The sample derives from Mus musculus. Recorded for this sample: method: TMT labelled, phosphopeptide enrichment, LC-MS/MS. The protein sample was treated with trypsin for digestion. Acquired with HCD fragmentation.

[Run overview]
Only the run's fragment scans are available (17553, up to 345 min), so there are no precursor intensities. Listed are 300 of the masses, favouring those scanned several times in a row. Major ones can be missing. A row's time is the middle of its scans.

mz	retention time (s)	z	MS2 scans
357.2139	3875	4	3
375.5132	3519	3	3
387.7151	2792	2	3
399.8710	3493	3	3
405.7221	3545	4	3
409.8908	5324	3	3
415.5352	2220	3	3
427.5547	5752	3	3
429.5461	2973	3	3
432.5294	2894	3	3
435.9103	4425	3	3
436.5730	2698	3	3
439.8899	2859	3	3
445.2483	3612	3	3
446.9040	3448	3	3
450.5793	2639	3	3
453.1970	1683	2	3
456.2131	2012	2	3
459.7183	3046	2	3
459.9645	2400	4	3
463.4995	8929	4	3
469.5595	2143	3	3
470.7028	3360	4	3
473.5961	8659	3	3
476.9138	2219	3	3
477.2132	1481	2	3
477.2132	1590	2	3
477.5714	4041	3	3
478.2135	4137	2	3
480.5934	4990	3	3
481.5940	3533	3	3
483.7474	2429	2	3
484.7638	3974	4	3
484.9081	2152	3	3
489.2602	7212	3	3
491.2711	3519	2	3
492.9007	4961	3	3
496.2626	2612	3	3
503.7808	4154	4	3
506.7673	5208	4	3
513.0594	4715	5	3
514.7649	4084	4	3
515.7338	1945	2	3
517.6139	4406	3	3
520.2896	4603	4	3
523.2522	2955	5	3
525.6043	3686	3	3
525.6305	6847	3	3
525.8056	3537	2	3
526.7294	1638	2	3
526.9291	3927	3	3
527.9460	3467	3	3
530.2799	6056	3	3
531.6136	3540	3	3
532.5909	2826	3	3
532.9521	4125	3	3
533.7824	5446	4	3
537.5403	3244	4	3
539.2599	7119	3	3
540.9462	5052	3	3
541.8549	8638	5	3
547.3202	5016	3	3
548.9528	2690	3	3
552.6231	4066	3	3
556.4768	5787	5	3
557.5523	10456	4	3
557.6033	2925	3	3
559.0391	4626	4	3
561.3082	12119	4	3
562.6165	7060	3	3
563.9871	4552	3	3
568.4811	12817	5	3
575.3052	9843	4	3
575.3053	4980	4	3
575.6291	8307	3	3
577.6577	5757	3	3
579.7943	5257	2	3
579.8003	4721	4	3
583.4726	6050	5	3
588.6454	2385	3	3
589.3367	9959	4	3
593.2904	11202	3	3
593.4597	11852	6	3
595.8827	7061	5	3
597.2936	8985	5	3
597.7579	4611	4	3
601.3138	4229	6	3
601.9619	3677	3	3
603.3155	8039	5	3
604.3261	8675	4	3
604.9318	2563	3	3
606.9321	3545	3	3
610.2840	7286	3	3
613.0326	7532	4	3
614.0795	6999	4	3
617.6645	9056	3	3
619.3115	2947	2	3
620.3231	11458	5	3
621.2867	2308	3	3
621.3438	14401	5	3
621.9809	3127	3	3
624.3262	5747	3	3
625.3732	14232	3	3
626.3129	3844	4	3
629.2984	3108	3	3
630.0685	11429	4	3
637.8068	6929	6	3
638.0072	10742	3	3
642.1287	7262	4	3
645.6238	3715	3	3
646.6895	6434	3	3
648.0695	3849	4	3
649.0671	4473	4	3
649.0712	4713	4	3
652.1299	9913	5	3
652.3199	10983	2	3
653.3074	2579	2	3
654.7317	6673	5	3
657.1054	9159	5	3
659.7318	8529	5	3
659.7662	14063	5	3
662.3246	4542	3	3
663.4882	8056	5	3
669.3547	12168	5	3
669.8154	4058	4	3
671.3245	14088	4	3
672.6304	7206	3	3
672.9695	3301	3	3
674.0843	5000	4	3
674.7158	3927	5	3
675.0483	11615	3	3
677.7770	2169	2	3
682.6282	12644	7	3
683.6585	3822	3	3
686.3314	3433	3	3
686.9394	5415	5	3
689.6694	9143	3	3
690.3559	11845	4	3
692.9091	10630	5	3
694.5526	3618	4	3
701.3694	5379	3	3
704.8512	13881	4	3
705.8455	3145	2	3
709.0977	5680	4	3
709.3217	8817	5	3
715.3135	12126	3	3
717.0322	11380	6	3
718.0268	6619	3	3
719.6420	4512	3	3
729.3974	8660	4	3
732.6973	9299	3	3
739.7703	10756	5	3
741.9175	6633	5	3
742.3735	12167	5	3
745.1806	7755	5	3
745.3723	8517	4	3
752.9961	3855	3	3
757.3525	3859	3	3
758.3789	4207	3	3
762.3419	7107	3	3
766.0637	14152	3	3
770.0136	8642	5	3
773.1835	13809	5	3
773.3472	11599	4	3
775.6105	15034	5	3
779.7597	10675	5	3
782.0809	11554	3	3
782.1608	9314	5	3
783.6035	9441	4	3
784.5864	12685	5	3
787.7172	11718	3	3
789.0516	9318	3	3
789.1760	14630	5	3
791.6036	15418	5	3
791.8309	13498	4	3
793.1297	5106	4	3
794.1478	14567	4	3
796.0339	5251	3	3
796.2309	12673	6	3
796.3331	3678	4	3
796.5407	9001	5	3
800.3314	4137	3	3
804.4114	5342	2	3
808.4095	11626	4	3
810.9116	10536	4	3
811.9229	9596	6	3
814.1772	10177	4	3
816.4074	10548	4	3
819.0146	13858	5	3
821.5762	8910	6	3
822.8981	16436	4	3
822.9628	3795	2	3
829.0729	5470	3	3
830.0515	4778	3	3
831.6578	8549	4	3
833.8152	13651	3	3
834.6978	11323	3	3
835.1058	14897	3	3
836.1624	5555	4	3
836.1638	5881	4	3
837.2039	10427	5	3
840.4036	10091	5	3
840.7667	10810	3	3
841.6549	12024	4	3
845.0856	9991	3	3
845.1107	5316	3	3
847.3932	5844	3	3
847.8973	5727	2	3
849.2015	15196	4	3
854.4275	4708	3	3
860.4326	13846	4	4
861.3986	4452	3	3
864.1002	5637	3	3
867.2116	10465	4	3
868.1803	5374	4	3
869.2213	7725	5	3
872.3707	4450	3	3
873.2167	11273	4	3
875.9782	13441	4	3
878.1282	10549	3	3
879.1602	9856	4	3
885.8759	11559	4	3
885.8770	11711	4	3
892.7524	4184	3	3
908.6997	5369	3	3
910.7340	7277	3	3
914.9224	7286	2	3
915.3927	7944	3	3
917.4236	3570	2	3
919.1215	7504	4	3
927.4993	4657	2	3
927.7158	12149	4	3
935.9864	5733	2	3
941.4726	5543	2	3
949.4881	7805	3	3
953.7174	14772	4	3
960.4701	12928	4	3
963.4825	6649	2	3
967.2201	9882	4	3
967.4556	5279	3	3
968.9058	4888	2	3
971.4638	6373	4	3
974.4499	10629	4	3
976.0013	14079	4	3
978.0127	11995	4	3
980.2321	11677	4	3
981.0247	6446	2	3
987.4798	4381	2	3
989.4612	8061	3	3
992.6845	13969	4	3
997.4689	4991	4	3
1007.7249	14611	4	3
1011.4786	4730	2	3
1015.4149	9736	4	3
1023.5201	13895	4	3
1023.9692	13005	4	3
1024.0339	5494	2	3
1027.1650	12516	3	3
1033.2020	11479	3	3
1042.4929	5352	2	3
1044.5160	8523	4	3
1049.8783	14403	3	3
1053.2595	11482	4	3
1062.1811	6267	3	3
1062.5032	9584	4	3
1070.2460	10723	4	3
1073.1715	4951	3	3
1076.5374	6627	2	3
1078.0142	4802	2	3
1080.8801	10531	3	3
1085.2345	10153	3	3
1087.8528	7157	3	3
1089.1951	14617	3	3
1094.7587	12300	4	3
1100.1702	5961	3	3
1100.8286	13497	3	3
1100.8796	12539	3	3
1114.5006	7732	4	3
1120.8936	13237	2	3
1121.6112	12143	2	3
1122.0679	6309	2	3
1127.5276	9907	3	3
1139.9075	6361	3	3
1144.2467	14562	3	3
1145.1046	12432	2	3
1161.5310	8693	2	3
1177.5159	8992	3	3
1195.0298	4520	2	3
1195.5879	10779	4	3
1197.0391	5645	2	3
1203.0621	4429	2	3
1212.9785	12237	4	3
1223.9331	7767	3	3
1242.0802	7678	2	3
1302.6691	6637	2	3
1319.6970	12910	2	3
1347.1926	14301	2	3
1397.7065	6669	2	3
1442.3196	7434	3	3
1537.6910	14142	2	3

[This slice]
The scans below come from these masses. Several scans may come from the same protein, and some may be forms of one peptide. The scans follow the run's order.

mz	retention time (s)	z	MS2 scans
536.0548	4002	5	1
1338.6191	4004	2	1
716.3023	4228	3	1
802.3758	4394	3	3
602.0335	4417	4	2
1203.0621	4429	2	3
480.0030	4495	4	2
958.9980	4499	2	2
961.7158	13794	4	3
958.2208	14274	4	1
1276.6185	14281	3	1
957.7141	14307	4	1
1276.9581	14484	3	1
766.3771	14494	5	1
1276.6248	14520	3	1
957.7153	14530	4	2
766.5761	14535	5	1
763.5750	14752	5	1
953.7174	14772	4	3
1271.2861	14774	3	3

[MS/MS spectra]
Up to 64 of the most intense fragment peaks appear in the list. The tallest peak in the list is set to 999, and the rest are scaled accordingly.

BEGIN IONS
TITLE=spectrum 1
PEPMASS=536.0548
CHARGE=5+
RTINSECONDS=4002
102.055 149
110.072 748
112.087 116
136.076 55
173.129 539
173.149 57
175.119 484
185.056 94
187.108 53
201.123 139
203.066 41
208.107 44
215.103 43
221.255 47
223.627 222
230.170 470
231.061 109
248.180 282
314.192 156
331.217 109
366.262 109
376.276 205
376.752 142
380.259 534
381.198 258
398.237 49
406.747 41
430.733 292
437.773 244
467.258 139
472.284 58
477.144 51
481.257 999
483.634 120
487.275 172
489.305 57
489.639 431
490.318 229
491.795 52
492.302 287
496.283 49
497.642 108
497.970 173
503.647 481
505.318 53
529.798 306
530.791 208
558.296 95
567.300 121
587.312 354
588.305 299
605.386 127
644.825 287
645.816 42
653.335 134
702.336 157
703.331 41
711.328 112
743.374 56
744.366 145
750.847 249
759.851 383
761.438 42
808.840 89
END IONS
Possible peptides:
1. [TMT6plex]-TAK[TMT6plex]DS[Phospho]DDDDDVTVTVDRDR [secure]
Source protein: Syntaxin-1A (Stx1a, O35526)
Peak identities:
mz,ion
481.257,y8^2+
173.129,internal VT-CO
380.259,b3^2+
175.119,y1
230.170,intact tag
759.851,b10-H3PO4^2+
587.312,b7-H3PO4^2+
529.798,b6-H3PO4^2+
588.305,y10^2+
430.733,y7^2+
644.825,b8-H3PO4^2+
381.198,y6^2+
437.773,b4^2+
223.627,y3^2+
530.791,y9^2+
702.336,b9-H3PO4^2+
744.366,y6-NH3
201.123,internal VT
112.087,imm(R-NH3)
711.328,internal AK[TMT6plex]DS[Phospho]
231.061,internal DD
331.217,b1
808.840,b10^2+
472.284,b5-H3PO4^2+
743.374,y6-H2O
187.108,internal DV-CO
215.103,internal DV
645.816,y11^2+
203.066,internal DD-CO
703.331,y12^2+

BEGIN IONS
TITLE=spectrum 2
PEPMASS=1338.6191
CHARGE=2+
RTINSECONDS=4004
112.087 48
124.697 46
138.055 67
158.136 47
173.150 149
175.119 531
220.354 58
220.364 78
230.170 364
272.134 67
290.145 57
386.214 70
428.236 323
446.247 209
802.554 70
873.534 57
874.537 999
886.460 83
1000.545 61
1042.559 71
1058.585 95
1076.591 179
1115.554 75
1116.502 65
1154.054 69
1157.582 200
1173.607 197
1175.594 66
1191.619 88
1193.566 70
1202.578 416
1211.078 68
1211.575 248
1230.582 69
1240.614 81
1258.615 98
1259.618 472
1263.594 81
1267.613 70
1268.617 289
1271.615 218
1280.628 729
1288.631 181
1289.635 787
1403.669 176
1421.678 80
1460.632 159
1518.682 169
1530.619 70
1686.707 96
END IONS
Possible peptides:
1. [TMT6plex]-TAK[TMT6plex]DSDDDDDVTVT[Phospho]VDRDR [uncertain]
2. [TMT6plex]-TAK[TMT6plex]DSDDDDDVT[Phospho]VTVDRDR [uncertain]
Source protein: Syntaxin-1A (Stx1a, O35526)
Peak identities (best match):
mz,ion
874.537,b4
1289.635,precursor-H3PO4^2+
175.119,y1
1202.578,b18-H3PO4^2+
230.170,intact tag
428.236,y3-H2O
446.247,y3
1157.582,y10-H3PO4
1173.607,b7-H2O
1288.631,b8-H2O
1076.591,b6
1403.669,b9-H2O
1518.682,b10-H2O
1058.585,b6-H2O
1191.619,b7
1421.678,b9
1042.559,y9-H3PO4
272.134,y2-H2O
290.145,y2
112.087,imm(R-NH3)

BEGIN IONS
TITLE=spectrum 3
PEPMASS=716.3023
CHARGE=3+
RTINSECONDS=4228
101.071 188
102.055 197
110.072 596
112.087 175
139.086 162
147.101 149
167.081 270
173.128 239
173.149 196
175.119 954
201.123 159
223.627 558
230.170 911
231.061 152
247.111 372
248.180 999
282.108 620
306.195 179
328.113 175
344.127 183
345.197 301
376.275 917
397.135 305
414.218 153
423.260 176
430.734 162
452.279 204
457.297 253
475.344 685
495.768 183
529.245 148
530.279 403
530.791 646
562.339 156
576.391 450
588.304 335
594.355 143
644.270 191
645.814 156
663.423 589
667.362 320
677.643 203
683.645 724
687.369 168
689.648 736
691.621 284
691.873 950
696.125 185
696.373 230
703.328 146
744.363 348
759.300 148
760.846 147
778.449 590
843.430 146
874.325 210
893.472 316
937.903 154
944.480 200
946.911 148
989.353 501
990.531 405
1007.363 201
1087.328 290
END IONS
Against scan 1, this peptide measures about 529.35 Da lighter. Recurring here: that scan's y1, y3^2+, y7^2+, y9^2+, y10^2+, y11^2+ and y12^2+.
Possible peptides:
1. [TMT6plex]-DS[Phospho]DDDDDVTVTVDRDR [secure]
Source protein: Syntaxin-1A (Stx1a, O35526)
Peak identities:
mz,ion
175.119,y1
230.170,intact tag
683.645,precursor-H3PO4^3+
530.791,y9^2+
223.627,y3^2+
989.353,b7-H3PO4
744.363,y6-NH3
588.304,y10^2+
345.197,b1
1087.328,b7
874.325,b6-H3PO4
944.480,y8-NH3
644.270,b4-H3PO4
112.087,imm(R-NH3)
430.734,y7^2+
645.814,y11^2+
937.903,b15-H3PO4^2+
414.218,b2-H3PO4
759.300,b5-H3PO4
529.245,b3-H3PO4
760.846,y13^2+
843.430,y7-NH3
703.328,y12^2+

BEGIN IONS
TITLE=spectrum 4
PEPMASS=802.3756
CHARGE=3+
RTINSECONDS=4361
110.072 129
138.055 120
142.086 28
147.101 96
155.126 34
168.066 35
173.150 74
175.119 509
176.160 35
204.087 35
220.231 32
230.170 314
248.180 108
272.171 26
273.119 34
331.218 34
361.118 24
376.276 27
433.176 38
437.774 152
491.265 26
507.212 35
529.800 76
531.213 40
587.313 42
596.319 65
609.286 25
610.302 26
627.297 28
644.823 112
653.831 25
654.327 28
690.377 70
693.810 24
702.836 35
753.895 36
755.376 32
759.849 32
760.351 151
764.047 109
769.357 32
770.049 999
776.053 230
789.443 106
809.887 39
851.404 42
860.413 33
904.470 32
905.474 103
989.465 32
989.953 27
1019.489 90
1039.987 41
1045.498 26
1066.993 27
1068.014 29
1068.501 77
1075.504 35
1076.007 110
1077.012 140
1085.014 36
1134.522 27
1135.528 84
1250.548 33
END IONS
Relative to scan 1, the neutral mass is about 271.13 Da lighter. Shared peaks include scan 1's b1, b4^2+ and y1.
Possible peptides:
1. [TMT6plex]-TAK[TMT6plex]DS[Phospho]DDDDDVTVTVDR [secure]
Source protein: Syntaxin-1A (Stx1a, O35526)
Peak identities:
mz,ion
175.119,y1
230.170,intact tag
437.774,b4^2+
644.823,b8-H3PO4^2+
789.443,y7
1019.489,y9
529.800,b6-H3PO4^2+
690.377,y6
587.313,b7-H3PO4^2+
331.218,b1
273.119,y2-NH3
904.470,y8
759.849,b10-H3PO4^2+
627.297,b7-H2O^2+
1134.522,y10
693.810,b8^2+

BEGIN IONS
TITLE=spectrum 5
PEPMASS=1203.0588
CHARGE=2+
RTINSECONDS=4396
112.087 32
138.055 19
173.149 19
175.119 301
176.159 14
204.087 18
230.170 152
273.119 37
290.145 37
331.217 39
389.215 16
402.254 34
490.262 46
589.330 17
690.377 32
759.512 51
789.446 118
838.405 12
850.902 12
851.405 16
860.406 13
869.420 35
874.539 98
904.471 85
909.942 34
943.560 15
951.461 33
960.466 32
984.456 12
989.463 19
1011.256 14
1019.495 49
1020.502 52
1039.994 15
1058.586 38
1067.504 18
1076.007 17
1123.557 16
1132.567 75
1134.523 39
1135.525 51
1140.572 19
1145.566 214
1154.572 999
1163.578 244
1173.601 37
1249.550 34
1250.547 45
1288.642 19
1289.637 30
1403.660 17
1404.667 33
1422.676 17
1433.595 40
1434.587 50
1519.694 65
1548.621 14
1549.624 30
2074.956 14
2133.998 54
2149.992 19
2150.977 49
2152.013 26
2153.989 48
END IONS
Same neutral mass as scan 4, at another charge. The peaks in common include that scan's b1, y1, y6, y7, y8, y9 and y10.
Possible peptides:
1. [TMT6plex]-TAK[TMT6plex]DS[Phospho]DDDDDVTVTVDR [secure]
Source protein: Syntaxin-1A (Stx1a, O35526)
Peak identities:
mz,ion
175.119,y1
230.170,intact tag
789.446,y7
874.539,b4
904.471,y8
1020.502,y9 13C
759.512,b3
1135.525,y10 13C
1434.587,y13-H3PO4 13C
1019.495,y9
490.262,y4
1250.547,y11 13C
1433.595,y13-H3PO4
1134.523,y10
331.217,b1
1058.586,b6-H3PO4
290.145,y2
273.119,y2-NH3
402.254,b2
1249.550,y11
112.087,imm(R-NH3)
690.377,y6
1289.637,b8-H3PO4 13C
1288.642,b8-H3PO4
1403.660,b9-H3PO4
589.330,y5
389.215,y3
943.560,b5-H3PO4
1548.621,y14-H3PO4

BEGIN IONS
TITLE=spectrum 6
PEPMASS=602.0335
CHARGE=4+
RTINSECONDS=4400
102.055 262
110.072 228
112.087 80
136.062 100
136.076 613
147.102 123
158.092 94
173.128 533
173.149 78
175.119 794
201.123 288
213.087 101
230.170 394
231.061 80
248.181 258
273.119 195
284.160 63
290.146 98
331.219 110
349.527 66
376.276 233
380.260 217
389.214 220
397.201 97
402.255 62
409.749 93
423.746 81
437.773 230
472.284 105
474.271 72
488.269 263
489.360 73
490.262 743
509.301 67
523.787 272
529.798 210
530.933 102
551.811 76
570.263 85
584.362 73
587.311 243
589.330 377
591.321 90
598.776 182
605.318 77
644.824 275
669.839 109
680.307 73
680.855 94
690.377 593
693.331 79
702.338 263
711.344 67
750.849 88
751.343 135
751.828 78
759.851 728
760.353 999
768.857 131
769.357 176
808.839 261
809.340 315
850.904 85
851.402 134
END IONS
Same neutral mass as scan 4, in a different charge state. The peaks in common include scan 4's b1, b4^2+, y1 and y6.
Possible peptides:
1. [TMT6plex]-TAK[TMT6plex]DS[Phospho]DDDDDVTVTVDR [secure]
Source protein: Syntaxin-1A (Stx1a, O35526)
Peak identities:
mz,ion
760.353,b10-H3PO4^2+ 13C
175.119,y1
490.262,y4
759.851,b10-H3PO4^2+
690.377,y6
173.128,internal VT-CO
230.170,intact tag
589.330,y5
809.340,b10^2+ 13C
201.123,internal VT
644.824,b8-H3PO4^2+
702.338,b9-H3PO4^2+
808.839,b10^2+
587.311,b7-H3PO4^2+
437.773,b4^2+
389.214,y3
380.260,b3^2+
529.798,b6-H3PO4^2+
273.119,y2-NH3
331.219,b1
472.284,b5-H3PO4^2+
290.146,y2
158.092,y1-NH3
231.061,internal DD
112.087,imm(R-NH3)
402.255,b2

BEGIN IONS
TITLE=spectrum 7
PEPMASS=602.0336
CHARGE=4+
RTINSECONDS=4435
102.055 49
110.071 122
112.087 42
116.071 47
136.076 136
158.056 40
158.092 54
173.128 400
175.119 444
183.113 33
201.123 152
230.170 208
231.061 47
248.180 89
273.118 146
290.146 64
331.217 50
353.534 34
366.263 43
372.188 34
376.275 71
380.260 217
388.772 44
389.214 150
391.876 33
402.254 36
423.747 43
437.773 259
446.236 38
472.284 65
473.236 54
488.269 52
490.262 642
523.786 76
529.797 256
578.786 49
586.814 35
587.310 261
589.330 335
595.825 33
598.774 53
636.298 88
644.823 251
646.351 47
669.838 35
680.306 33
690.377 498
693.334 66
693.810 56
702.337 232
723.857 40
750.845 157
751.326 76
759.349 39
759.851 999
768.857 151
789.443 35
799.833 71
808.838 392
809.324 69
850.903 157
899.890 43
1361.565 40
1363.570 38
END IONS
The same neutral mass as scan 4, at another charge. Shared peaks include that scan's b1, b4^2+, b8^2+, y1, y6 and y7.
Possible peptides:
1. [TMT6plex]-TAK[TMT6plex]DS[Phospho]DDDDDVTVTVDR [secure]
Source protein: Syntaxin-1A (Stx1a, O35526)
Peak identities:
mz,ion
759.851,b10-H3PO4^2+
490.262,y4
690.377,y6
175.119,y1
173.128,internal VT-CO
808.838,b10^2+
589.330,y5
587.310,b7-H3PO4^2+
437.773,b4^2+
529.797,b6-H3PO4^2+
644.823,b8-H3PO4^2+
702.337,b9-H3PO4^2+
380.260,b3^2+
230.170,intact tag
201.123,internal VT
389.214,y3
273.118,y2-NH3
636.298,b7^2+
751.326,b9^2+
799.833,b10-H2O^2+
472.284,b5-H3PO4^2+
290.146,y2
693.810,b8^2+
473.236,y4-NH3
158.092,y1-NH3
331.217,b1
578.786,b6^2+
231.061,internal DD
899.890,b12-H2O^2+
112.087,imm(R-NH3)
402.254,b2
789.443,y7
372.188,y3-NH3
183.113,internal VT-H2O

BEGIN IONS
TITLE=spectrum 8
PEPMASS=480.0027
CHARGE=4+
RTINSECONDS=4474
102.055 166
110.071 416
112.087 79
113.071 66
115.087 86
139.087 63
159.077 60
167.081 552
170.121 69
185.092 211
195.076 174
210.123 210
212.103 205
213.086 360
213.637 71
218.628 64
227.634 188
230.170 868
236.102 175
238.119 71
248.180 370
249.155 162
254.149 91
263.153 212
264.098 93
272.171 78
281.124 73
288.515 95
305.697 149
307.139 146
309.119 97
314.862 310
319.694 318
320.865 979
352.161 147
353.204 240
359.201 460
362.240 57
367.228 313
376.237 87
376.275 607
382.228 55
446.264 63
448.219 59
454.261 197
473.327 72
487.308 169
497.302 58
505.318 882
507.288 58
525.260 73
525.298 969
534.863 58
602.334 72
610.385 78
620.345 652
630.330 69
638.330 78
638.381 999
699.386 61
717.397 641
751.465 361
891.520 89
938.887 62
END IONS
Possible peptides:
1. [TMT6plex]-HSAILAS[Phospho]PNPDEK[TMT6plex] [secure]
Source protein: Syntaxin-1A (Stx1a, O35526)
Peak identities:
mz,ion
638.381,b4
525.298,b3
505.318,y2
230.170,intact tag
620.345,y3
717.397,y4
376.275,y1
359.201,y4^2+
110.071,imm(H)
751.465,b5
213.086,internal PD
319.694,b4^2+
367.228,b1
263.153,b3^2+
185.092,internal PD-CO
212.103,internal PN
454.261,b2
227.634,b2^2+
487.308,y2-H2O
102.055,imm(E)
254.149,b3-H2O^2+
891.520,b7-H3PO4
376.237,b5^2+
610.385,a4
602.334,y3-H2O
218.628,b2-H2O^2+
446.264,b7-H3PO4^2+
699.386,y4-H2O
159.077,internal SA
497.302,a3
507.288,b3-H2O

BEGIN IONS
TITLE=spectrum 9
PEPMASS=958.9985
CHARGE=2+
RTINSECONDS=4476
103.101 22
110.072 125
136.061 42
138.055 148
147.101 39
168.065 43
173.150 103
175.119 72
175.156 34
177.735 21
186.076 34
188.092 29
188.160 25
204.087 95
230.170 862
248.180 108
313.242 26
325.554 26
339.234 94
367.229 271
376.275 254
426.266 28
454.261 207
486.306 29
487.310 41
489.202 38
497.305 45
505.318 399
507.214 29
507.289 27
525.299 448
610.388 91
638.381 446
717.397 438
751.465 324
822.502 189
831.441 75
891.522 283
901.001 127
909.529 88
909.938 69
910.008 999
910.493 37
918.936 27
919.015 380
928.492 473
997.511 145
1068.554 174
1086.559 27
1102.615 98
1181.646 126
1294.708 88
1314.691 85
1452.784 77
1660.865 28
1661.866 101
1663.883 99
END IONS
The same neutral mass as scan 8, in a different charge state and at about the same time. Shared peaks include scan 8's b1, b2, b3, b4, b5, y1, y2 and y4.
Possible peptides:
1. [TMT6plex]-HSAILAS[Phospho]PNPDEK[TMT6plex] [secure]
Source protein: Syntaxin-1A (Stx1a, O35526)
Peak identities:
mz,ion
910.008,precursor-H3PO4^2+
230.170,intact tag
928.492,y6
525.299,b3
638.381,b4
717.397,y4
505.318,y2
751.465,b5
891.522,b7-H3PO4
367.229,b1
376.275,y1
454.261,b2
822.502,b6
997.511,y7-H3PO4
1181.646,y9-H3PO4
110.072,imm(H)
1102.615,b9-H3PO4
339.234,a1
610.388,a4
1294.708,y10-H3PO4
1314.691,b11-H3PO4
1452.784,y12-H3PO4
831.441,y5
497.305,a3
487.310,y2-H2O
426.266,a2
507.289,b3-H2O
1086.559,b8

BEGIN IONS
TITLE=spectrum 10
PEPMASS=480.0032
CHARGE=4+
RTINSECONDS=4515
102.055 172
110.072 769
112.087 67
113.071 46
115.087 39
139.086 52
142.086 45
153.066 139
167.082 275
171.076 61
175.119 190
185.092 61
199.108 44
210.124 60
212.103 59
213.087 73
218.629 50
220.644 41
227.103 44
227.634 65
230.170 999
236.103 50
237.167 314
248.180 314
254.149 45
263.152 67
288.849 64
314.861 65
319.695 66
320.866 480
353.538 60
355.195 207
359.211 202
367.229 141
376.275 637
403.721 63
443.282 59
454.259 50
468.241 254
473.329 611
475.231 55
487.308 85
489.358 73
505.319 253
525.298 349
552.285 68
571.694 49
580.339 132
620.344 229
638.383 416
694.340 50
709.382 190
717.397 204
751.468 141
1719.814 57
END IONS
Same neutral mass as scan 9, at another charge. Shared peaks include that scan's b1, b2, b3, b4, b5, y1, y2 and y4.
Possible peptides:
1. [TMT6plex]-HSAILAS[Phospho]PNPDEK[TMT6plex] [secure]
Source protein: Syntaxin-1A (Stx1a, O35526)
Peak identities:
mz,ion
230.170,intact tag
110.072,imm(H)
376.275,y1
638.383,b4
525.298,b3
505.319,y2
620.344,y3
717.397,y4
102.055,imm(E)
367.229,b1
751.468,b5
487.308,y2-H2O
263.152,b3^2+
319.695,b4^2+
227.634,b2^2+
218.629,b2-H2O^2+
454.259,b2
254.149,b3-H2O^2+

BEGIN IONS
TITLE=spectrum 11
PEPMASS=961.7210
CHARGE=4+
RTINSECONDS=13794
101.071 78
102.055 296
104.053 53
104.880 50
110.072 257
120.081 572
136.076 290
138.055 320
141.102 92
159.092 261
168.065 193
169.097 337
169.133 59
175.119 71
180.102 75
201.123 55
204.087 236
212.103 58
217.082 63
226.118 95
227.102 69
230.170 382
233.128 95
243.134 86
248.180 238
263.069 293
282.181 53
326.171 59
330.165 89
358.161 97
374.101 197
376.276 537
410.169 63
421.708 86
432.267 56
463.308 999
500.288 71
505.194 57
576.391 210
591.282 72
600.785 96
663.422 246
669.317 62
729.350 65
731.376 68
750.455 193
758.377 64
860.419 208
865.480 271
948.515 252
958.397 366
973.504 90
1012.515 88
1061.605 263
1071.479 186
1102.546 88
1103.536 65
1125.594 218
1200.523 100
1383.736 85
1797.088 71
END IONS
Possible peptides:
1. [TMT6plex]-TTTS[Phospho]EELEDM[Oxidation]LESGNPAIFASGIIM[Oxidation]DSSISK[TMT6plex] [uncertain]
2. [TMT6plex]-TTT[Phospho]SEELEDM[Oxidation]LESGNPAIFASGIIM[Oxidation]DSSISK[TMT6plex] [outside chance]
Source protein: Syntaxin-1A (Stx1a, O35526)
Peak identities (best match):
mz,ion
463.308,y2
120.081,imm(F)
376.276,y1
230.170,intact tag
958.397,b6
169.097,internal PA
102.055,imm(E)
263.069,internal DM[Oxidation]
865.480,y6
1061.605,y8-CH4SO
948.515,y7-CH4SO
663.422,y4
1125.594,y8
576.391,y3
860.419,b6-H3PO4
750.455,y5
1071.479,b7
1200.523,b8
358.161,internal LED
141.102,internal PA-CO
973.504,b7-H3PO4
330.165,internal LES
1012.515,y7
1102.546,b8-H3PO4
243.134,internal EL
500.288,internal PAIFA
731.376,b5-H3PO4
217.082,internal ES
212.103,internal NP
505.194,internal LEDM[Oxidation]
432.267,b2
201.123,internal SI
282.181,internal PAI
104.053,imm(M)

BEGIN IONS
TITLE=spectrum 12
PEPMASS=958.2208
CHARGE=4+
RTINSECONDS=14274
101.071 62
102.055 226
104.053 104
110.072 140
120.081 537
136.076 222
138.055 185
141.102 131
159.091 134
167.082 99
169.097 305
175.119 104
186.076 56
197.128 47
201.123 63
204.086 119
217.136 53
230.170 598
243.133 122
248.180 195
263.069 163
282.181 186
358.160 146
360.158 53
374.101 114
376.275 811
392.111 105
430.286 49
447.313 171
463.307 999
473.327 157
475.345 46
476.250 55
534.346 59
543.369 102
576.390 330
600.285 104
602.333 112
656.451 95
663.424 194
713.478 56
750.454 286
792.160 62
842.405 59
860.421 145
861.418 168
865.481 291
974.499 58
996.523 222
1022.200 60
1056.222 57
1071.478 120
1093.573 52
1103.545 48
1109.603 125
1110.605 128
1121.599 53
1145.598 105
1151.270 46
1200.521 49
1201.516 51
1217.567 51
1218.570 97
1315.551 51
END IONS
Possible peptides:
1. [TMT6plex]-TTTS[Phospho]EELEDM[Oxidation]LESGNPAIFASGIIMDSSISK[TMT6plex] with an M+2 precursor [outside chance]
2. [TMT6plex]-TTT[Phospho]SEELEDM[Oxidation]LESGNPAIFASGIIMDSSISK[TMT6plex] with an M+2 precursor [outside chance]
3. [TMT6plex]-TT[Phospho]TSEELEDM[Oxidation]LESGNPAIFASGIIMDSSISK[TMT6plex] with an M+2 precursor [outside chance]
4. [TMT6plex]-T[Phospho]TTSEELEDM[Oxidation]LESGNPAIFASGIIMDSSISK[TMT6plex] with an M+2 precursor [outside chance]
Source protein: Syntaxin-1A (Stx1a, O35526)
Peak identities (best match):
mz,ion
463.307,y2
376.275,y1
230.170,intact tag
120.081,imm(F)
576.390,y3
169.097,internal PA
865.481,y6
750.454,y5
102.055,imm(E)
996.523,y7
663.424,y4
282.181,internal PAI
861.418,b6-H3PO4 13C
263.069,internal DM[Oxidation]
358.160,internal LED
860.421,b6-H3PO4
141.102,internal PA-CO
1110.605,y8 13C
1109.603,y8
243.133,internal EL
1071.478,b7
374.101,internal EDM[Oxidation]-H2O
602.333,b4-H3PO4
392.111,internal EDM[Oxidation]
104.053,imm(M)
1218.570,b9-H3PO4 13C
201.123,internal SI
360.158,internal IMD
1315.551,b9
1201.516,b8 13C
1217.567,b9-H3PO4
1200.521,b8

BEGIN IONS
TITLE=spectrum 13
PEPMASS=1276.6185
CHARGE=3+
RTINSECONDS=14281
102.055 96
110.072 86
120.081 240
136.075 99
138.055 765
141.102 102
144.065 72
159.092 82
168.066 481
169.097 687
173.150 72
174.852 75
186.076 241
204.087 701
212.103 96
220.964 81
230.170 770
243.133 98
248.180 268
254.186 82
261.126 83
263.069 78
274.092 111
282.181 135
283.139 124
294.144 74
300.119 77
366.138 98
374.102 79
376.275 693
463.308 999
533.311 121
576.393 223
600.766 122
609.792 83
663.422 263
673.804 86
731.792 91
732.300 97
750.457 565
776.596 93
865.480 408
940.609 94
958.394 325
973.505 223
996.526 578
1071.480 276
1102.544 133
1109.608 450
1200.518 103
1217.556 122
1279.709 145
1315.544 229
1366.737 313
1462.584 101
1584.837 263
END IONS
Possible peptides:
1. [TMT6plex]-TTTS[Phospho]EELEDM[Oxidation]LESGNPAIFASGIIMDSSISK[TMT6plex] [probable]
Source protein: Syntaxin-1A (Stx1a, O35526)
Peak identities:
mz,ion
463.308,y2
230.170,intact tag
376.275,y1
169.097,internal PA
996.526,y7
750.457,y5
1109.608,y8
865.480,y6
958.394,b6
1366.737,y11
1071.480,b7
663.422,y4
1584.837,y13
120.081,imm(F)
1315.544,b9
973.505,b7-H3PO4
576.393,y3
1279.709,y10
282.181,internal PAI
1102.544,b8-H3PO4
283.139,internal NPA
1217.556,b9-H3PO4
533.311,b3
1200.518,b8
141.102,internal PA-CO
1462.584,b10
243.133,internal EL
212.103,internal NP
102.055,imm(E)
261.126,internal M[Oxidation]L
263.069,internal DM[Oxidation]

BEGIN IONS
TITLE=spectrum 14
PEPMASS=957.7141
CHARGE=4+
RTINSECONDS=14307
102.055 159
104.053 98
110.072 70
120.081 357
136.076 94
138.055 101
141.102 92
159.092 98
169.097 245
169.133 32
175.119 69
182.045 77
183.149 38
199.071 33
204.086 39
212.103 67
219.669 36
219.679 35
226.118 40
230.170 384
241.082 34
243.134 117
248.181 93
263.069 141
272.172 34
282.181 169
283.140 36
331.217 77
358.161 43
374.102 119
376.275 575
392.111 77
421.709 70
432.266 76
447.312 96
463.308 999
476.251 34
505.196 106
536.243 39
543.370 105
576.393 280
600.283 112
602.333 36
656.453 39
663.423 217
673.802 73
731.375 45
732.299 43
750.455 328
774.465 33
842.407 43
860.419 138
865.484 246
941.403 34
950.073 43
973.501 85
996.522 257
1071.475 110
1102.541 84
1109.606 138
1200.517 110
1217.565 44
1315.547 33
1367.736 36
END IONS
Same neutral mass as scan 13, at another charge and at about the same time. Recurring here: scan 13's y1, y2, y3, y4, y5, y6, y7 and y8.
Possible peptides:
1. [TMT6plex]-TTTS[Phospho]EELEDM[Oxidation]LESGNPAIFASGIIMDSSISK[TMT6plex] [uncertain]
2. [TMT6plex]-TTT[Phospho]SEELEDM[Oxidation]LESGNPAIFASGIIMDSSISK[TMT6plex] [uncertain]
Source protein: Syntaxin-1A (Stx1a, O35526)
Peak identities (best match):
mz,ion
463.308,y2
376.275,y1
230.170,intact tag
120.081,imm(F)
750.455,y5
576.393,y3
996.522,y7
865.484,y6
169.097,internal PA
663.423,y4
282.181,internal PAI
102.055,imm(E)
263.069,internal DM[Oxidation]
1109.606,y8
860.419,b6-H3PO4
374.102,internal EDM[Oxidation]-H2O
243.134,internal EL
1071.475,b7
1200.517,b8
505.196,internal LEDM[Oxidation]
104.053,imm(M)
141.102,internal PA-CO
973.501,b7-H3PO4
1102.541,b8-H3PO4
392.111,internal EDM[Oxidation]
331.217,b1
432.266,b2
212.103,internal NP
731.375,b5-H3PO4
1217.565,b9-H3PO4
358.161,internal LED
283.140,internal NPA
602.333,b4-H3PO4
1315.547,b9

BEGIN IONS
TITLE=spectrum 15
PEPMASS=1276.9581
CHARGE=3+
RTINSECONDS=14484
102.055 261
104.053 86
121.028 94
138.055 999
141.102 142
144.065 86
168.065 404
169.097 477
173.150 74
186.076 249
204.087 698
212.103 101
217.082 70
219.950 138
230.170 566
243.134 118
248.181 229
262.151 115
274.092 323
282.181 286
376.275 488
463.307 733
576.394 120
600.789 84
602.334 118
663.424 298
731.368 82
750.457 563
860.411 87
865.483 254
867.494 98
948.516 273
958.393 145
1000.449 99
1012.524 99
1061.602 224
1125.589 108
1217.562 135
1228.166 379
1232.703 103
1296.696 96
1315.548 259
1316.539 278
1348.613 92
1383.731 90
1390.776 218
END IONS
Possible peptides:
1. [TMT6plex]-TTTS[Phospho]EELEDMLESGNPAIFASGIIM[Oxidation]DSSISK[TMT6plex] with an M+1 precursor [uncertain]
2. [TMT6plex]-TTT[Phospho]SEELEDMLESGNPAIFASGIIM[Oxidation]DSSISK[TMT6plex] with an M+1 precursor [outside chance]
3. [TMT6plex]-TT[Phospho]TSEELEDMLESGNPAIFASGIIM[Oxidation]DSSISK[TMT6plex] with an M+1 precursor [outside chance]
4. [TMT6plex]-T[Phospho]TTSEELEDMLESGNPAIFASGIIM[Oxidation]DSSISK[TMT6plex] with an M+1 precursor [outside chance]
Source protein: Syntaxin-1A (Stx1a, O35526)
Peak identities (best match):
mz,ion
463.307,y2
230.170,intact tag
750.457,y5
376.275,y1
663.424,y4
282.181,internal PAI
948.516,y7-CH4SO
102.055,imm(E)
1315.548,b9
865.483,y6
1061.602,y8-CH4SO
958.393,b6
1217.562,b9-H3PO4
576.394,y3
602.334,b4-H3PO4
1125.589,y8
1012.524,y7
1348.613,b10-H3PO4
860.411,b6-H3PO4
104.053,imm(M)
731.368,b5-H3PO4

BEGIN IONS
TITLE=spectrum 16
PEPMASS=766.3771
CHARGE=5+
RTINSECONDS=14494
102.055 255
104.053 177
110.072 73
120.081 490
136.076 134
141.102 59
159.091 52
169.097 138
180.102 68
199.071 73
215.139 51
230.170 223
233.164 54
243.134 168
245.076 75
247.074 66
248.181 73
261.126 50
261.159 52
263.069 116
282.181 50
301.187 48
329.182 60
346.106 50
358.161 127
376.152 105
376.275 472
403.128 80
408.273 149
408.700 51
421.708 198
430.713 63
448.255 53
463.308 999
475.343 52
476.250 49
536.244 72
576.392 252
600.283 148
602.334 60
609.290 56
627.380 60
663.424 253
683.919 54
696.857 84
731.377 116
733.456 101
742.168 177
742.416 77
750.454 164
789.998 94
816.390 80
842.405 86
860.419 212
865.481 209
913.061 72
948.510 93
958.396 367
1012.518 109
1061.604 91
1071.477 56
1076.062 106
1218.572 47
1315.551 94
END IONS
Possible peptides:
1. [TMT6plex]-TTTS[Phospho]EELEDMLESGNPAIFASGIIM[Oxidation]DSSISK[TMT6plex] [outside chance]
2. [TMT6plex]-TTT[Phospho]SEELEDMLESGNPAIFASGIIM[Oxidation]DSSISK[TMT6plex] [outside chance]
3. [TMT6plex]-TT[Phospho]TSEELEDMLESGNPAIFASGIIM[Oxidation]DSSISK[TMT6plex] [outside chance]
4. [TMT6plex]-T[Phospho]TTSEELEDMLESGNPAIFASGIIM[Oxidation]DSSISK[TMT6plex] [outside chance]
Source protein: Syntaxin-1A (Stx1a, O35526)
Peak identities (best match):
mz,ion
463.308,y2
120.081,imm(F)
376.275,y1
958.396,b6
102.055,imm(E)
663.424,y4
576.392,y3
230.170,intact tag
860.419,b6-H3PO4
865.481,y6
104.053,imm(M)
243.134,internal EL
750.454,y5
169.097,internal PA
358.161,internal LED
263.069,internal M[Oxidation]D
731.377,b5-H3PO4
1012.518,y7
376.152,internal IM[Oxidation]D
1315.551,b9
1061.604,y8-CH4SO
245.076,internal ED
247.074,internal DM
329.182,internal ASGI
602.334,b4-H3PO4
141.102,internal PA-CO
1071.477,b7
233.164,internal IF-CO
261.159,internal IF
215.139,internal EL-CO
261.126,internal IM[Oxidation]
282.181,internal PAI

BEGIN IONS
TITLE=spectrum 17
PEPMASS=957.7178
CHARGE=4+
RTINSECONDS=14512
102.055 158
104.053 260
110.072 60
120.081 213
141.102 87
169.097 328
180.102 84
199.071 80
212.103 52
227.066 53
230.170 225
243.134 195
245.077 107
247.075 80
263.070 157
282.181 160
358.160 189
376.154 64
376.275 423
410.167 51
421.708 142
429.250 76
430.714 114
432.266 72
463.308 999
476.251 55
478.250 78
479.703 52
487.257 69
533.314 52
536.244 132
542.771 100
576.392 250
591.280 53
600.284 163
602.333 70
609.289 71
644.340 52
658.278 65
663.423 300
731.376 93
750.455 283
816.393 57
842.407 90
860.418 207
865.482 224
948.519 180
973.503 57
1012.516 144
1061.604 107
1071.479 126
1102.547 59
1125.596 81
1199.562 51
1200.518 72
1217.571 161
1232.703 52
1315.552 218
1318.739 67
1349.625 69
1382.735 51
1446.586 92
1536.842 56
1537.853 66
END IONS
The same neutral mass as scan 13, at another charge, but 4 min later. A modification may sit on another residue here, which would move the fragments between the two sites. Shared peaks include that scan's b8, b9, y1, y2, y3, y4, y5 and y6.
Possible peptides:
1. [TMT6plex]-TTTS[Phospho]EELEDMLESGNPAIFASGIIM[Oxidation]DSSISK[TMT6plex] [probable]
Source protein: Syntaxin-1A (Stx1a, O35526)
Peak identities:
mz,ion
463.308,y2
376.275,y1
169.097,internal PA
663.423,y4
750.455,y5
104.053,imm(M)
576.392,y3
230.170,intact tag
865.482,y6
1315.552,b9
120.081,imm(F)
860.418,b6-H3PO4
243.134,internal EL
358.160,internal LED
948.519,y7-CH4SO
1217.571,b9-H3PO4
282.181,internal PAI
102.055,imm(E)
263.070,internal M[Oxidation]D
1012.516,y7
1071.479,b7
245.077,internal ED
1061.604,y8-CH4SO
731.376,b5-H3PO4
1446.586,b10
141.102,internal PA-CO
1125.596,y8
247.075,internal DM
429.250,internal PAIF
1200.518,b8
432.266,b2
602.333,b4-H3PO4
1318.739,y11-CH4SO
1537.853,y13-CH4SO 13C
376.154,internal IM[Oxidation]D
1102.547,b8-H3PO4
973.503,b7-H3PO4
1536.842,y13-CH4SO
227.066,internal ED-H2O
212.103,internal NP
533.314,b3
1382.735,y11

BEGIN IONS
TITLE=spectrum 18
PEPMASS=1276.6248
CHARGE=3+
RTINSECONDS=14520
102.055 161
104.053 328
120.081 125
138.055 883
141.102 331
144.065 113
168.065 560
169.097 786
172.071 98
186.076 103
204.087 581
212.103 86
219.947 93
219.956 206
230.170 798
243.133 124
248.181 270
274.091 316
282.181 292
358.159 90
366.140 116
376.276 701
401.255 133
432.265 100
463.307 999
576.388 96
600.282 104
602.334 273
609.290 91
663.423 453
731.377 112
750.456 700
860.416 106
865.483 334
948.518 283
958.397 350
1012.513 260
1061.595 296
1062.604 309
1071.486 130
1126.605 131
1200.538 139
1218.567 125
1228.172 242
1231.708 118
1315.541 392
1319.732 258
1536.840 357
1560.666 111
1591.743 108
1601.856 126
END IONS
The same neutral mass as scan 17, at another charge and at about the same time. Recurring here: scan 17's b9, y1, y2, y3, y4, y5, y6 and y7.
Possible peptides:
1. [TMT6plex]-TTTS[Phospho]EELEDMLESGNPAIFASGIIM[Oxidation]DSSISK[TMT6plex] [uncertain]
2. [TMT6plex]-TTT[Phospho]SEELEDMLESGNPAIFASGIIM[Oxidation]DSSISK[TMT6plex] [outside chance]
Source protein: Syntaxin-1A (Stx1a, O35526)
Peak identities (best match):
mz,ion
463.307,y2
230.170,intact tag
376.276,y1
750.456,y5
663.423,y4
1315.541,b9
1536.840,y13-CH4SO
958.397,b6
865.483,y6
104.053,imm(M)
282.181,internal PAI
948.518,y7-CH4SO
602.334,b4-H3PO4
1012.513,y7
102.055,imm(E)
1071.486,b7
120.081,imm(F)
1231.708,y10-CH4SO
731.377,b5-H3PO4
860.416,b6-H3PO4
432.265,b2
576.388,y3
358.159,internal LED

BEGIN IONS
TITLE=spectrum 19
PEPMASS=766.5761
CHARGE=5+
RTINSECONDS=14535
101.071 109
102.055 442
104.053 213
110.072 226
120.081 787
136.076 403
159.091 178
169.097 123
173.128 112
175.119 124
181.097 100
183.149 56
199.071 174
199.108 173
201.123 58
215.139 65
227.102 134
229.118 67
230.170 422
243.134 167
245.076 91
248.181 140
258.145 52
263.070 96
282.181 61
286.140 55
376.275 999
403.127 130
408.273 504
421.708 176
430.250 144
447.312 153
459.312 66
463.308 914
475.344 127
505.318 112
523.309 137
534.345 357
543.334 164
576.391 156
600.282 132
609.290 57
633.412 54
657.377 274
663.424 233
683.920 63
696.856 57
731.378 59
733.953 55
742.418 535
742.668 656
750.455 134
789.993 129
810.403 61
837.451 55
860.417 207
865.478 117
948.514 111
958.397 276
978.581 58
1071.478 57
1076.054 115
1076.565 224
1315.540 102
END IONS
Possible peptides:
1. [TMT6plex]-TT[Phospho]TSEELEDMLESGNPAIFASGIIM[Oxidation]DSSISK[TMT6plex] with an M+1 precursor [outside chance]
2. [TMT6plex]-TTTS[Phospho]EELEDM[Oxidation]LESGNPAIFASGIIMDSSISK[TMT6plex] with an M+1 precursor [outside chance]
3. [TMT6plex]-TT[Phospho]TSEELEDM[Oxidation]LESGNPAIFASGIIMDSSISK[TMT6plex] with an M+1 precursor [outside chance]
4. [TMT6plex]-TTT[Phospho]SEELEDM[Oxidation]LESGNPAIFASGIIMDSSISK[TMT6plex] with an M+1 precursor [outside chance]
Source protein: Syntaxin-1A (Stx1a, O35526), if the peptide is right
Peak identities (best match):
mz,ion
376.275,y1
463.308,y2
120.081,imm(F)
102.055,imm(E)
230.170,intact tag
958.397,b6
663.424,y4
104.053,imm(M)
860.417,b6-H3PO4
576.391,y3
750.455,y5
865.478,y6
948.514,y7-CH4SO
1315.540,b9
282.181,internal PAI
731.378,b5-H3PO4
1071.478,b7
258.145,internal SGI

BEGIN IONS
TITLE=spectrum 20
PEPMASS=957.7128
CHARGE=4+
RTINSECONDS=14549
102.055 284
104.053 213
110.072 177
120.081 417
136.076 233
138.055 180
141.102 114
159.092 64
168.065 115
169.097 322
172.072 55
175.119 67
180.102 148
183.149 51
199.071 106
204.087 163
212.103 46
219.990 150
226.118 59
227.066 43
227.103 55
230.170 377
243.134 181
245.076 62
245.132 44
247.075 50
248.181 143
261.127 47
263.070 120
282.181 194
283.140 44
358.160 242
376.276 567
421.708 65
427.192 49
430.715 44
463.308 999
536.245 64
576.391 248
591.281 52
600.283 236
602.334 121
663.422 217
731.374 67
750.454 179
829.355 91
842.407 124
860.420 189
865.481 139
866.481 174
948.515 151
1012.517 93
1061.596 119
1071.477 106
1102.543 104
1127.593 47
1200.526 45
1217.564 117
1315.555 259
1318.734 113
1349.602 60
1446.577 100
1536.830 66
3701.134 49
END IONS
Possible peptides:
1. [TMT6plex]-TTT[Phospho]SEELEDMLESGNPAIFASGIIM[Oxidation]DSSISK[TMT6plex] [outside chance]
2. [TMT6plex]-TT[Phospho]TSEELEDMLESGNPAIFASGIIM[Oxidation]DSSISK[TMT6plex] [outside chance]
3. [TMT6plex]-TTTS[Phospho]EELEDMLESGNPAIFASGIIM[Oxidation]DSSISK[TMT6plex] [outside chance]
4. [TMT6plex]-T[Phospho]TTSEELEDMLESGNPAIFASGIIM[Oxidation]DSSISK[TMT6plex] [outside chance]
Source protein: Syntaxin-1A (Stx1a, O35526)
Peak identities (best match):
mz,ion
463.308,y2
376.276,y1
120.081,imm(F)
230.170,intact tag
169.097,internal PA
102.055,imm(E)
1315.555,b9
576.391,y3
358.160,internal LED
663.422,y4
104.053,imm(M)
282.181,internal PAI
860.420,b6-H3PO4
243.134,internal EL
750.454,y5
948.515,y7-CH4SO
865.481,y6
602.334,b4-H3PO4
263.070,internal M[Oxidation]D
1061.596,y8-CH4SO
1217.564,b9-H3PO4
141.102,internal PA-CO
1318.734,y11-CH4SO
1071.477,b7
1102.543,b8-H3PO4
1446.577,b10
1012.517,y7
829.355,b5
731.374,b5-H3PO4
245.076,internal ED
172.072,internal GN
247.075,internal DM
261.127,internal IM[Oxidation]
212.103,internal NP
1200.526,b8
245.132,internal ML
283.140,internal NPA
227.066,internal ED-H2O

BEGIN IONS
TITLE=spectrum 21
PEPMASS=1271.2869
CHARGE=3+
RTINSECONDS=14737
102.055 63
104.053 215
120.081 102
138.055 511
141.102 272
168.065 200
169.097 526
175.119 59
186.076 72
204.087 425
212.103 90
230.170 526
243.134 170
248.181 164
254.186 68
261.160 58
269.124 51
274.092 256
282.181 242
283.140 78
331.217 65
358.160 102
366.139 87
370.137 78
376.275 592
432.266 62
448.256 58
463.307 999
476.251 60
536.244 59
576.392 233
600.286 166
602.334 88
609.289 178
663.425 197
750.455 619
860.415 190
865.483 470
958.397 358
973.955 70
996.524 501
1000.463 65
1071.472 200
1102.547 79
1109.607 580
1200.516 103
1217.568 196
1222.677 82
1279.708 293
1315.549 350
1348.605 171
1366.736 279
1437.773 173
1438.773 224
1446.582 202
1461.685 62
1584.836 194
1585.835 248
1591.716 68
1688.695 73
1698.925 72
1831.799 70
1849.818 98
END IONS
Compared with scan 13, this peptide measures about 15.99 Da lighter. The peaks in common include scan 13's y4, y5, y6, y7, y8, y10, y11 and y13. Shifted by that mass: that scan's b10 to 1446.582.
Possible peptides:
1. [TMT6plex]-TTTS[Phospho]EELEDMLESGNPAIFASGIIMDSSISK[TMT6plex] [uncertain]
2. [TMT6plex]-TTT[Phospho]SEELEDMLESGNPAIFASGIIMDSSISK[TMT6plex] [uncertain]
Source protein: Syntaxin-1A (Stx1a, O35526)
Peak identities (best match):
mz,ion
463.307,y2
750.455,y5
376.275,y1
1109.607,y8
169.097,internal PA
230.170,intact tag
996.524,y7
865.483,y6
958.397,b6
1315.549,b9
1279.708,y10
1366.736,y11
141.102,internal PA-CO
1585.835,y13 13C
282.181,internal PAI
576.392,y3
1438.773,y12 13C
104.053,imm(M)
1446.582,b10
1071.472,b7
663.425,y4
1217.568,b9-H3PO4
1584.836,y13
860.415,b6-H3PO4
1437.773,y12
1348.605,b10-H3PO4
243.134,internal EL
1200.516,b8
120.081,imm(F)
358.160,internal LED
212.103,internal NP
602.334,b4-H3PO4
1222.677,y9
1102.547,b8-H3PO4
283.140,internal NPA
1688.695,b12
331.217,b1
102.055,imm(E)
432.266,b2
1461.685,b11-H3PO4
261.160,internal IF
269.124,internal GNP

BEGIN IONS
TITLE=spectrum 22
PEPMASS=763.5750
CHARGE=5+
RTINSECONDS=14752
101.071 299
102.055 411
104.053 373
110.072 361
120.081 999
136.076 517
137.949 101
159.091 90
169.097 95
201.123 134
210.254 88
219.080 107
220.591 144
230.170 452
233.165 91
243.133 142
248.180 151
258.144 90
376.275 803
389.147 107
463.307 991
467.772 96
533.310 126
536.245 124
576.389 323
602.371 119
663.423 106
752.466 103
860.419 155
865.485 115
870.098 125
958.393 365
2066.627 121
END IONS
Possible peptides:
1. [TMT6plex]-TTTS[Phospho]EELEDMLESGNPAIFASGIIMDSSISK[TMT6plex] with an M+2 precursor [uncertain]
2. [TMT6plex]-TTTS[Phospho]EELEDMLESGN[Deamidated]PAIFASGIIMDSSISK[TMT6plex] with an M+1 precursor [outside chance]
Source protein: Syntaxin-1A (Stx1a, O35526), if the peptide is right
Peak identities (best match):
mz,ion
120.081,imm(F)
463.307,y2
376.275,y1
230.170,intact tag
102.055,imm(E)
104.053,imm(M)
958.393,b6
576.389,y3
860.419,b6-H3PO4
243.133,internal EL
201.123,internal SI
533.310,b3
865.485,y6
663.423,y4
169.097,internal PA
258.144,internal SGI

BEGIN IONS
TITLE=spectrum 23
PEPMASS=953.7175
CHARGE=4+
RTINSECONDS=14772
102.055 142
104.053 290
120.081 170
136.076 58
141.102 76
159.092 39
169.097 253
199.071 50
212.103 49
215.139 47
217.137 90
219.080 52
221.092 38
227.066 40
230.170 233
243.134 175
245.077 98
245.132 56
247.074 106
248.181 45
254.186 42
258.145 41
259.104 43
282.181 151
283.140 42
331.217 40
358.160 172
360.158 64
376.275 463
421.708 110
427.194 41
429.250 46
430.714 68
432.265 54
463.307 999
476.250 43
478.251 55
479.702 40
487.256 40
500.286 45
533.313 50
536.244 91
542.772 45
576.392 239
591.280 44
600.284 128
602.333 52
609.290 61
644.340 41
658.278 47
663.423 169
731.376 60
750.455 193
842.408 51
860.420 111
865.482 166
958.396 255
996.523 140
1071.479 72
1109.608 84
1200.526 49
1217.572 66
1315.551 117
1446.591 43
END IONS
Relative to scan 13, this peptide measures about 15.99 Da lighter. Recurring here: scan 13's y1, y2, y3, y4, y5, y6, y7 and y8. Shifted by that mass: that scan's b10 to 1446.591.
Possible peptides:
1. [TMT6plex]-TTTS[Phospho]EELEDMLESGNPAIFASGIIMDSSISK[TMT6plex] [probable]
Source protein: Syntaxin-1A (Stx1a, O35526)
Peak identities:
mz,ion
463.307,y2
376.275,y1
104.053,imm(M)
958.396,b6
169.097,internal PA
576.392,y3
230.170,intact tag
750.455,y5
243.134,internal EL
358.160,internal LED
120.081,imm(F)
663.423,y4
865.482,y6
282.181,internal PAI
102.055,imm(E)
996.523,y7
1315.551,b9
860.420,b6-H3PO4
247.074,internal DM
245.077,internal ED
217.137,internal ML-CO
1109.608,y8
141.102,internal PA-CO
1071.479,b7
1217.572,b9-H3PO4
360.158,internal DML
731.376,b5-H3PO4
245.132,internal ML
432.265,b2
219.080,internal DM-CO
602.333,b4-H3PO4
533.313,b3
1200.526,b8
212.103,internal NP
215.139,internal EL-CO
429.250,internal PAIF
500.286,internal PAIFA
1446.591,b10
259.104,internal SGN
283.140,internal NPA
258.145,internal SGI
227.066,internal ED-H2O
331.217,b1

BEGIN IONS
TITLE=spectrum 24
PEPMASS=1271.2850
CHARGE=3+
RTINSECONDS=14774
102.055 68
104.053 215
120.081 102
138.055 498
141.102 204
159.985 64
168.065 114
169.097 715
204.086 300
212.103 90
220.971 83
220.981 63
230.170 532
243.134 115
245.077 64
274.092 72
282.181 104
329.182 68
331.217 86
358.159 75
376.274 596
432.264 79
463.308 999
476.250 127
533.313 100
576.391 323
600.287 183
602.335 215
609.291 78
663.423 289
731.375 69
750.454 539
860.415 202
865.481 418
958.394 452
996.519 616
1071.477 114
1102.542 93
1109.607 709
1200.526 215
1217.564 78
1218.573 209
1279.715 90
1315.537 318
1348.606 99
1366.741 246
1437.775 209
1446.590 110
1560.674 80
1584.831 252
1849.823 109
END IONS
The same neutral mass as scan 23, in a different charge state and at about the same time. Recurring here: scan 23's y1, y2, y3, y4, y5, y6, y7 and y8.
Possible peptides:
1. [TMT6plex]-TTTS[Phospho]EELEDMLESGNPAIFASGIIMDSSISK[TMT6plex] [probable]
2. [TMT6plex]-TTT[Phospho]SEELEDMLESGNPAIFASGIIMDSSISK[TMT6plex] [outside chance]
Source protein: Syntaxin-1A (Stx1a, O35526)
Peak identities (best match):
mz,ion
463.308,y2
169.097,internal PA
1109.607,y8
996.519,y7
376.274,y1
750.454,y5
230.170,intact tag
958.394,b6
865.481,y6
576.391,y3
1315.537,b9
663.423,y4
1366.741,y11
104.053,imm(M)
1200.526,b8
602.335,b4-H3PO4
1437.775,y12
141.102,internal PA-CO
860.415,b6-H3PO4
243.134,internal EL
1071.477,b7
1446.590,b10
282.181,internal PAI
120.081,imm(F)
533.313,b3
1348.606,b10-H3PO4
1102.542,b8-H3PO4
212.103,internal NP
1279.715,y10
331.217,b1
432.264,b2
1217.564,b9-H3PO4
358.159,internal LED
731.375,b5-H3PO4
102.055,imm(E)
329.182,internal ASGI
245.077,internal ED

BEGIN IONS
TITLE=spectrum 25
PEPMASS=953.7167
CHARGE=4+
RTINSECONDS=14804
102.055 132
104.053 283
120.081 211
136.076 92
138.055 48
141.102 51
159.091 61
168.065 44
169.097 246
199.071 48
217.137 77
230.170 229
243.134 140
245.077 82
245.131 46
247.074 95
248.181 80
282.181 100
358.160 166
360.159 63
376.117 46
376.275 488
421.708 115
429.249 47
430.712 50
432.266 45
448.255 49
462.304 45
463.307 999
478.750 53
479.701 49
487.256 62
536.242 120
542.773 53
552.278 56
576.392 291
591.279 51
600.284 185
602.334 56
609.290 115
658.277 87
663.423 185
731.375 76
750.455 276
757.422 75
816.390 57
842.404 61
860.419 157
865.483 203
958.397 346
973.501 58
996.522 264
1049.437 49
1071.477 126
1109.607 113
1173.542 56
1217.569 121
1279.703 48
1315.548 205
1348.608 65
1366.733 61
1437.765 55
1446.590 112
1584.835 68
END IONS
The same precursor as scan 23. Recurring here: that scan's y1, y2, y3, y4, y5, y6, y7 and y8.
Possible peptides:
1. [TMT6plex]-TTTS[Phospho]EELEDMLESGNPAIFASGIIMDSSISK[TMT6plex] [uncertain]
2. [TMT6plex]-TTT[Phospho]SEELEDMLESGNPAIFASGIIMDSSISK[TMT6plex] [uncertain]
Source protein: Syntaxin-1A (Stx1a, O35526)
Peak identities (best match):
mz,ion
463.307,y2
376.275,y1
958.397,b6
576.392,y3
104.053,imm(M)
750.455,y5
996.522,y7
169.097,internal PA
230.170,intact tag
120.081,imm(F)
1315.548,b9
865.483,y6
663.423,y4
358.160,internal LED
860.419,b6-H3PO4
243.134,internal EL
102.055,imm(E)
1071.477,b7
1217.569,b9-H3PO4
1109.607,y8
1446.590,b10
282.181,internal PAI
247.074,internal DM
245.077,internal ED
217.137,internal ML-CO
731.375,b5-H3PO4
1584.835,y13
1348.608,b10-H3PO4
360.159,internal DML
1366.733,y11
973.501,b7-H3PO4
602.334,b4-H3PO4
141.102,internal PA-CO
1279.703,y10
429.249,internal PAIF
245.131,internal ML
376.117,internal EDM
432.266,b2

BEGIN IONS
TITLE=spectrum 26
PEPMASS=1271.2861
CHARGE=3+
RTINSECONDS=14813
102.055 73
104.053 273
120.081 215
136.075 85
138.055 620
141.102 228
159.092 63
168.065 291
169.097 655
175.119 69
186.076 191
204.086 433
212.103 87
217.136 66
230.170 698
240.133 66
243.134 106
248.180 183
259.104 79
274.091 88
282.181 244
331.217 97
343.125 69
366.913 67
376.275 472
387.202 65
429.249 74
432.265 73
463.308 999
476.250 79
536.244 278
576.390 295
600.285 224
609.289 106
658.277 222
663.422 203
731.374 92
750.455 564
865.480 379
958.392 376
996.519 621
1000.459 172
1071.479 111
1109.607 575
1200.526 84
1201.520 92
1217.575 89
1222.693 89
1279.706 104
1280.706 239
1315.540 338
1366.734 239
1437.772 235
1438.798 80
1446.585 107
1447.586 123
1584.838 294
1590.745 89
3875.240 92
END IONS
Same precursor as scan 24. Shared peaks include that scan's y4, y5, y6, y7, y8, y10, y11 and y12.
Possible peptides:
1. [TMT6plex]-TTTS[Phospho]EELEDMLESGNPAIFASGIIMDSSISK[TMT6plex] [uncertain]
2. [TMT6plex]-TTT[Phospho]SEELEDMLESGNPAIFASGIIMDSSISK[TMT6plex] [uncertain]
Source protein: Syntaxin-1A (Stx1a, O35526)
Peak identities (best match):
mz,ion
463.308,y2
230.170,intact tag
169.097,internal PA
996.519,y7
1109.607,y8
750.455,y5
376.275,y1
865.480,y6
958.392,b6
1315.540,b9
576.390,y3
1584.838,y13
104.053,imm(M)
282.181,internal PAI
1366.734,y11
1437.772,y12
141.102,internal PA-CO
120.081,imm(F)
663.422,y4
1447.586,b10 13C
1071.479,b7
1446.585,b10
243.134,internal EL
1279.706,y10
331.217,b1
1201.520,b8 13C
731.374,b5-H3PO4
1222.693,y9
1217.575,b9-H3PO4
1590.745,b12-H3PO4
212.103,internal NP
1200.526,b8
259.104,internal SGN
429.249,internal PAIF
102.055,imm(E)
432.265,b2

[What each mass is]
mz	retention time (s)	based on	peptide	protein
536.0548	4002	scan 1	[TMT6plex]-TAK[TMT6plex]DS[Phospho]DDDDDVTVTVDRDR	Stx1a
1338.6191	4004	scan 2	[TMT6plex]-TAK[TMT6plex]DSDDDDDVTVT[Phospho]VDRDR (site uncertain)	Stx1a
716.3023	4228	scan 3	[TMT6plex]-DS[Phospho]DDDDDVTVTVDRDR	Stx1a
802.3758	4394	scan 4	[TMT6plex]-TAK[TMT6plex]DS[Phospho]DDDDDVTVTVDR	Stx1a
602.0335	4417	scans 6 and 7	[TMT6plex]-TAK[TMT6plex]DS[Phospho]DDDDDVTVTVDR	Stx1a
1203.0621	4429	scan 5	[TMT6plex]-TAK[TMT6plex]DS[Phospho]DDDDDVTVTVDR	Stx1a
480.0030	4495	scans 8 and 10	[TMT6plex]-HSAILAS[Phospho]PNPDEK[TMT6plex]	Stx1a
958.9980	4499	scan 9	[TMT6plex]-HSAILAS[Phospho]PNPDEK[TMT6plex]	Stx1a
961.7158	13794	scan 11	[TMT6plex]-TTTS[Phospho]EELEDM[Oxidation]LESGNPAIFASGIIM[Oxidation]DSSISK[TMT6plex] (site uncertain)	Stx1a
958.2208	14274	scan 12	[TMT6plex]-TTTS[Phospho]EELEDM[Oxidation]LESGNPAIFASGIIMDSSISK[TMT6plex] with an M+2 precursor (site uncertain)	Stx1a
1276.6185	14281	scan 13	[TMT6plex]-TTTS[Phospho]EELEDM[Oxidation]LESGNPAIFASGIIMDSSISK[TMT6plex]	Stx1a
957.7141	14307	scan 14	[TMT6plex]-TTTS[Phospho]EELEDM[Oxidation]LESGNPAIFASGIIMDSSISK[TMT6plex] (site uncertain)	Stx1a
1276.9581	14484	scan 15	[TMT6plex]-TTTS[Phospho]EELEDMLESGNPAIFASGIIM[Oxidation]DSSISK[TMT6plex] with an M+1 precursor (site uncertain)	Stx1a
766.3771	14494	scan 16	[TMT6plex]-TTTS[Phospho]EELEDMLESGNPAIFASGIIM[Oxidation]DSSISK[TMT6plex] (site uncertain)	Stx1a
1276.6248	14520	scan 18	[TMT6plex]-TTTS[Phospho]EELEDMLESGNPAIFASGIIM[Oxidation]DSSISK[TMT6plex] (site uncertain)	Stx1a
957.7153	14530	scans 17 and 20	[TMT6plex]-TTTS[Phospho]EELEDMLESGNPAIFASGIIM[Oxidation]DSSISK[TMT6plex]	Stx1a
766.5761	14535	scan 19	[TMT6plex]-TT[Phospho]TSEELEDMLESGNPAIFASGIIM[Oxidation]DSSISK[TMT6plex] with an M+1 precursor (only a guess)	Stx1a, if the peptide is right
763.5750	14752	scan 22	[TMT6plex]-TTTS[Phospho]EELEDMLESGNPAIFASGIIMDSSISK[TMT6plex] with an M+2 precursor (only a guess)	Stx1a, if the peptide is right
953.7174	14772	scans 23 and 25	[TMT6plex]-TTTS[Phospho]EELEDMLESGNPAIFASGIIMDSSISK[TMT6plex]	Stx1a
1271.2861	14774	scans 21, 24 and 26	[TMT6plex]-TTTS[Phospho]EELEDMLESGNPAIFASGIIMDSSISK[TMT6plex] (site uncertain)	Stx1a

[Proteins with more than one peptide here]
- Scans 1, 2, 3, 4, 5, 6, 7, 8, 9, 10, 11, 12, 13, 14, 15, 16, 17, 18, 20, 21, 23, 24, 25 and 26: 5 peptides of Syntaxin-1A (Stx1a, O35526). These scans cover residues 10-28, 58-70 and 159-189 of its 288 residues. Scans 19 and 22 may belong here too.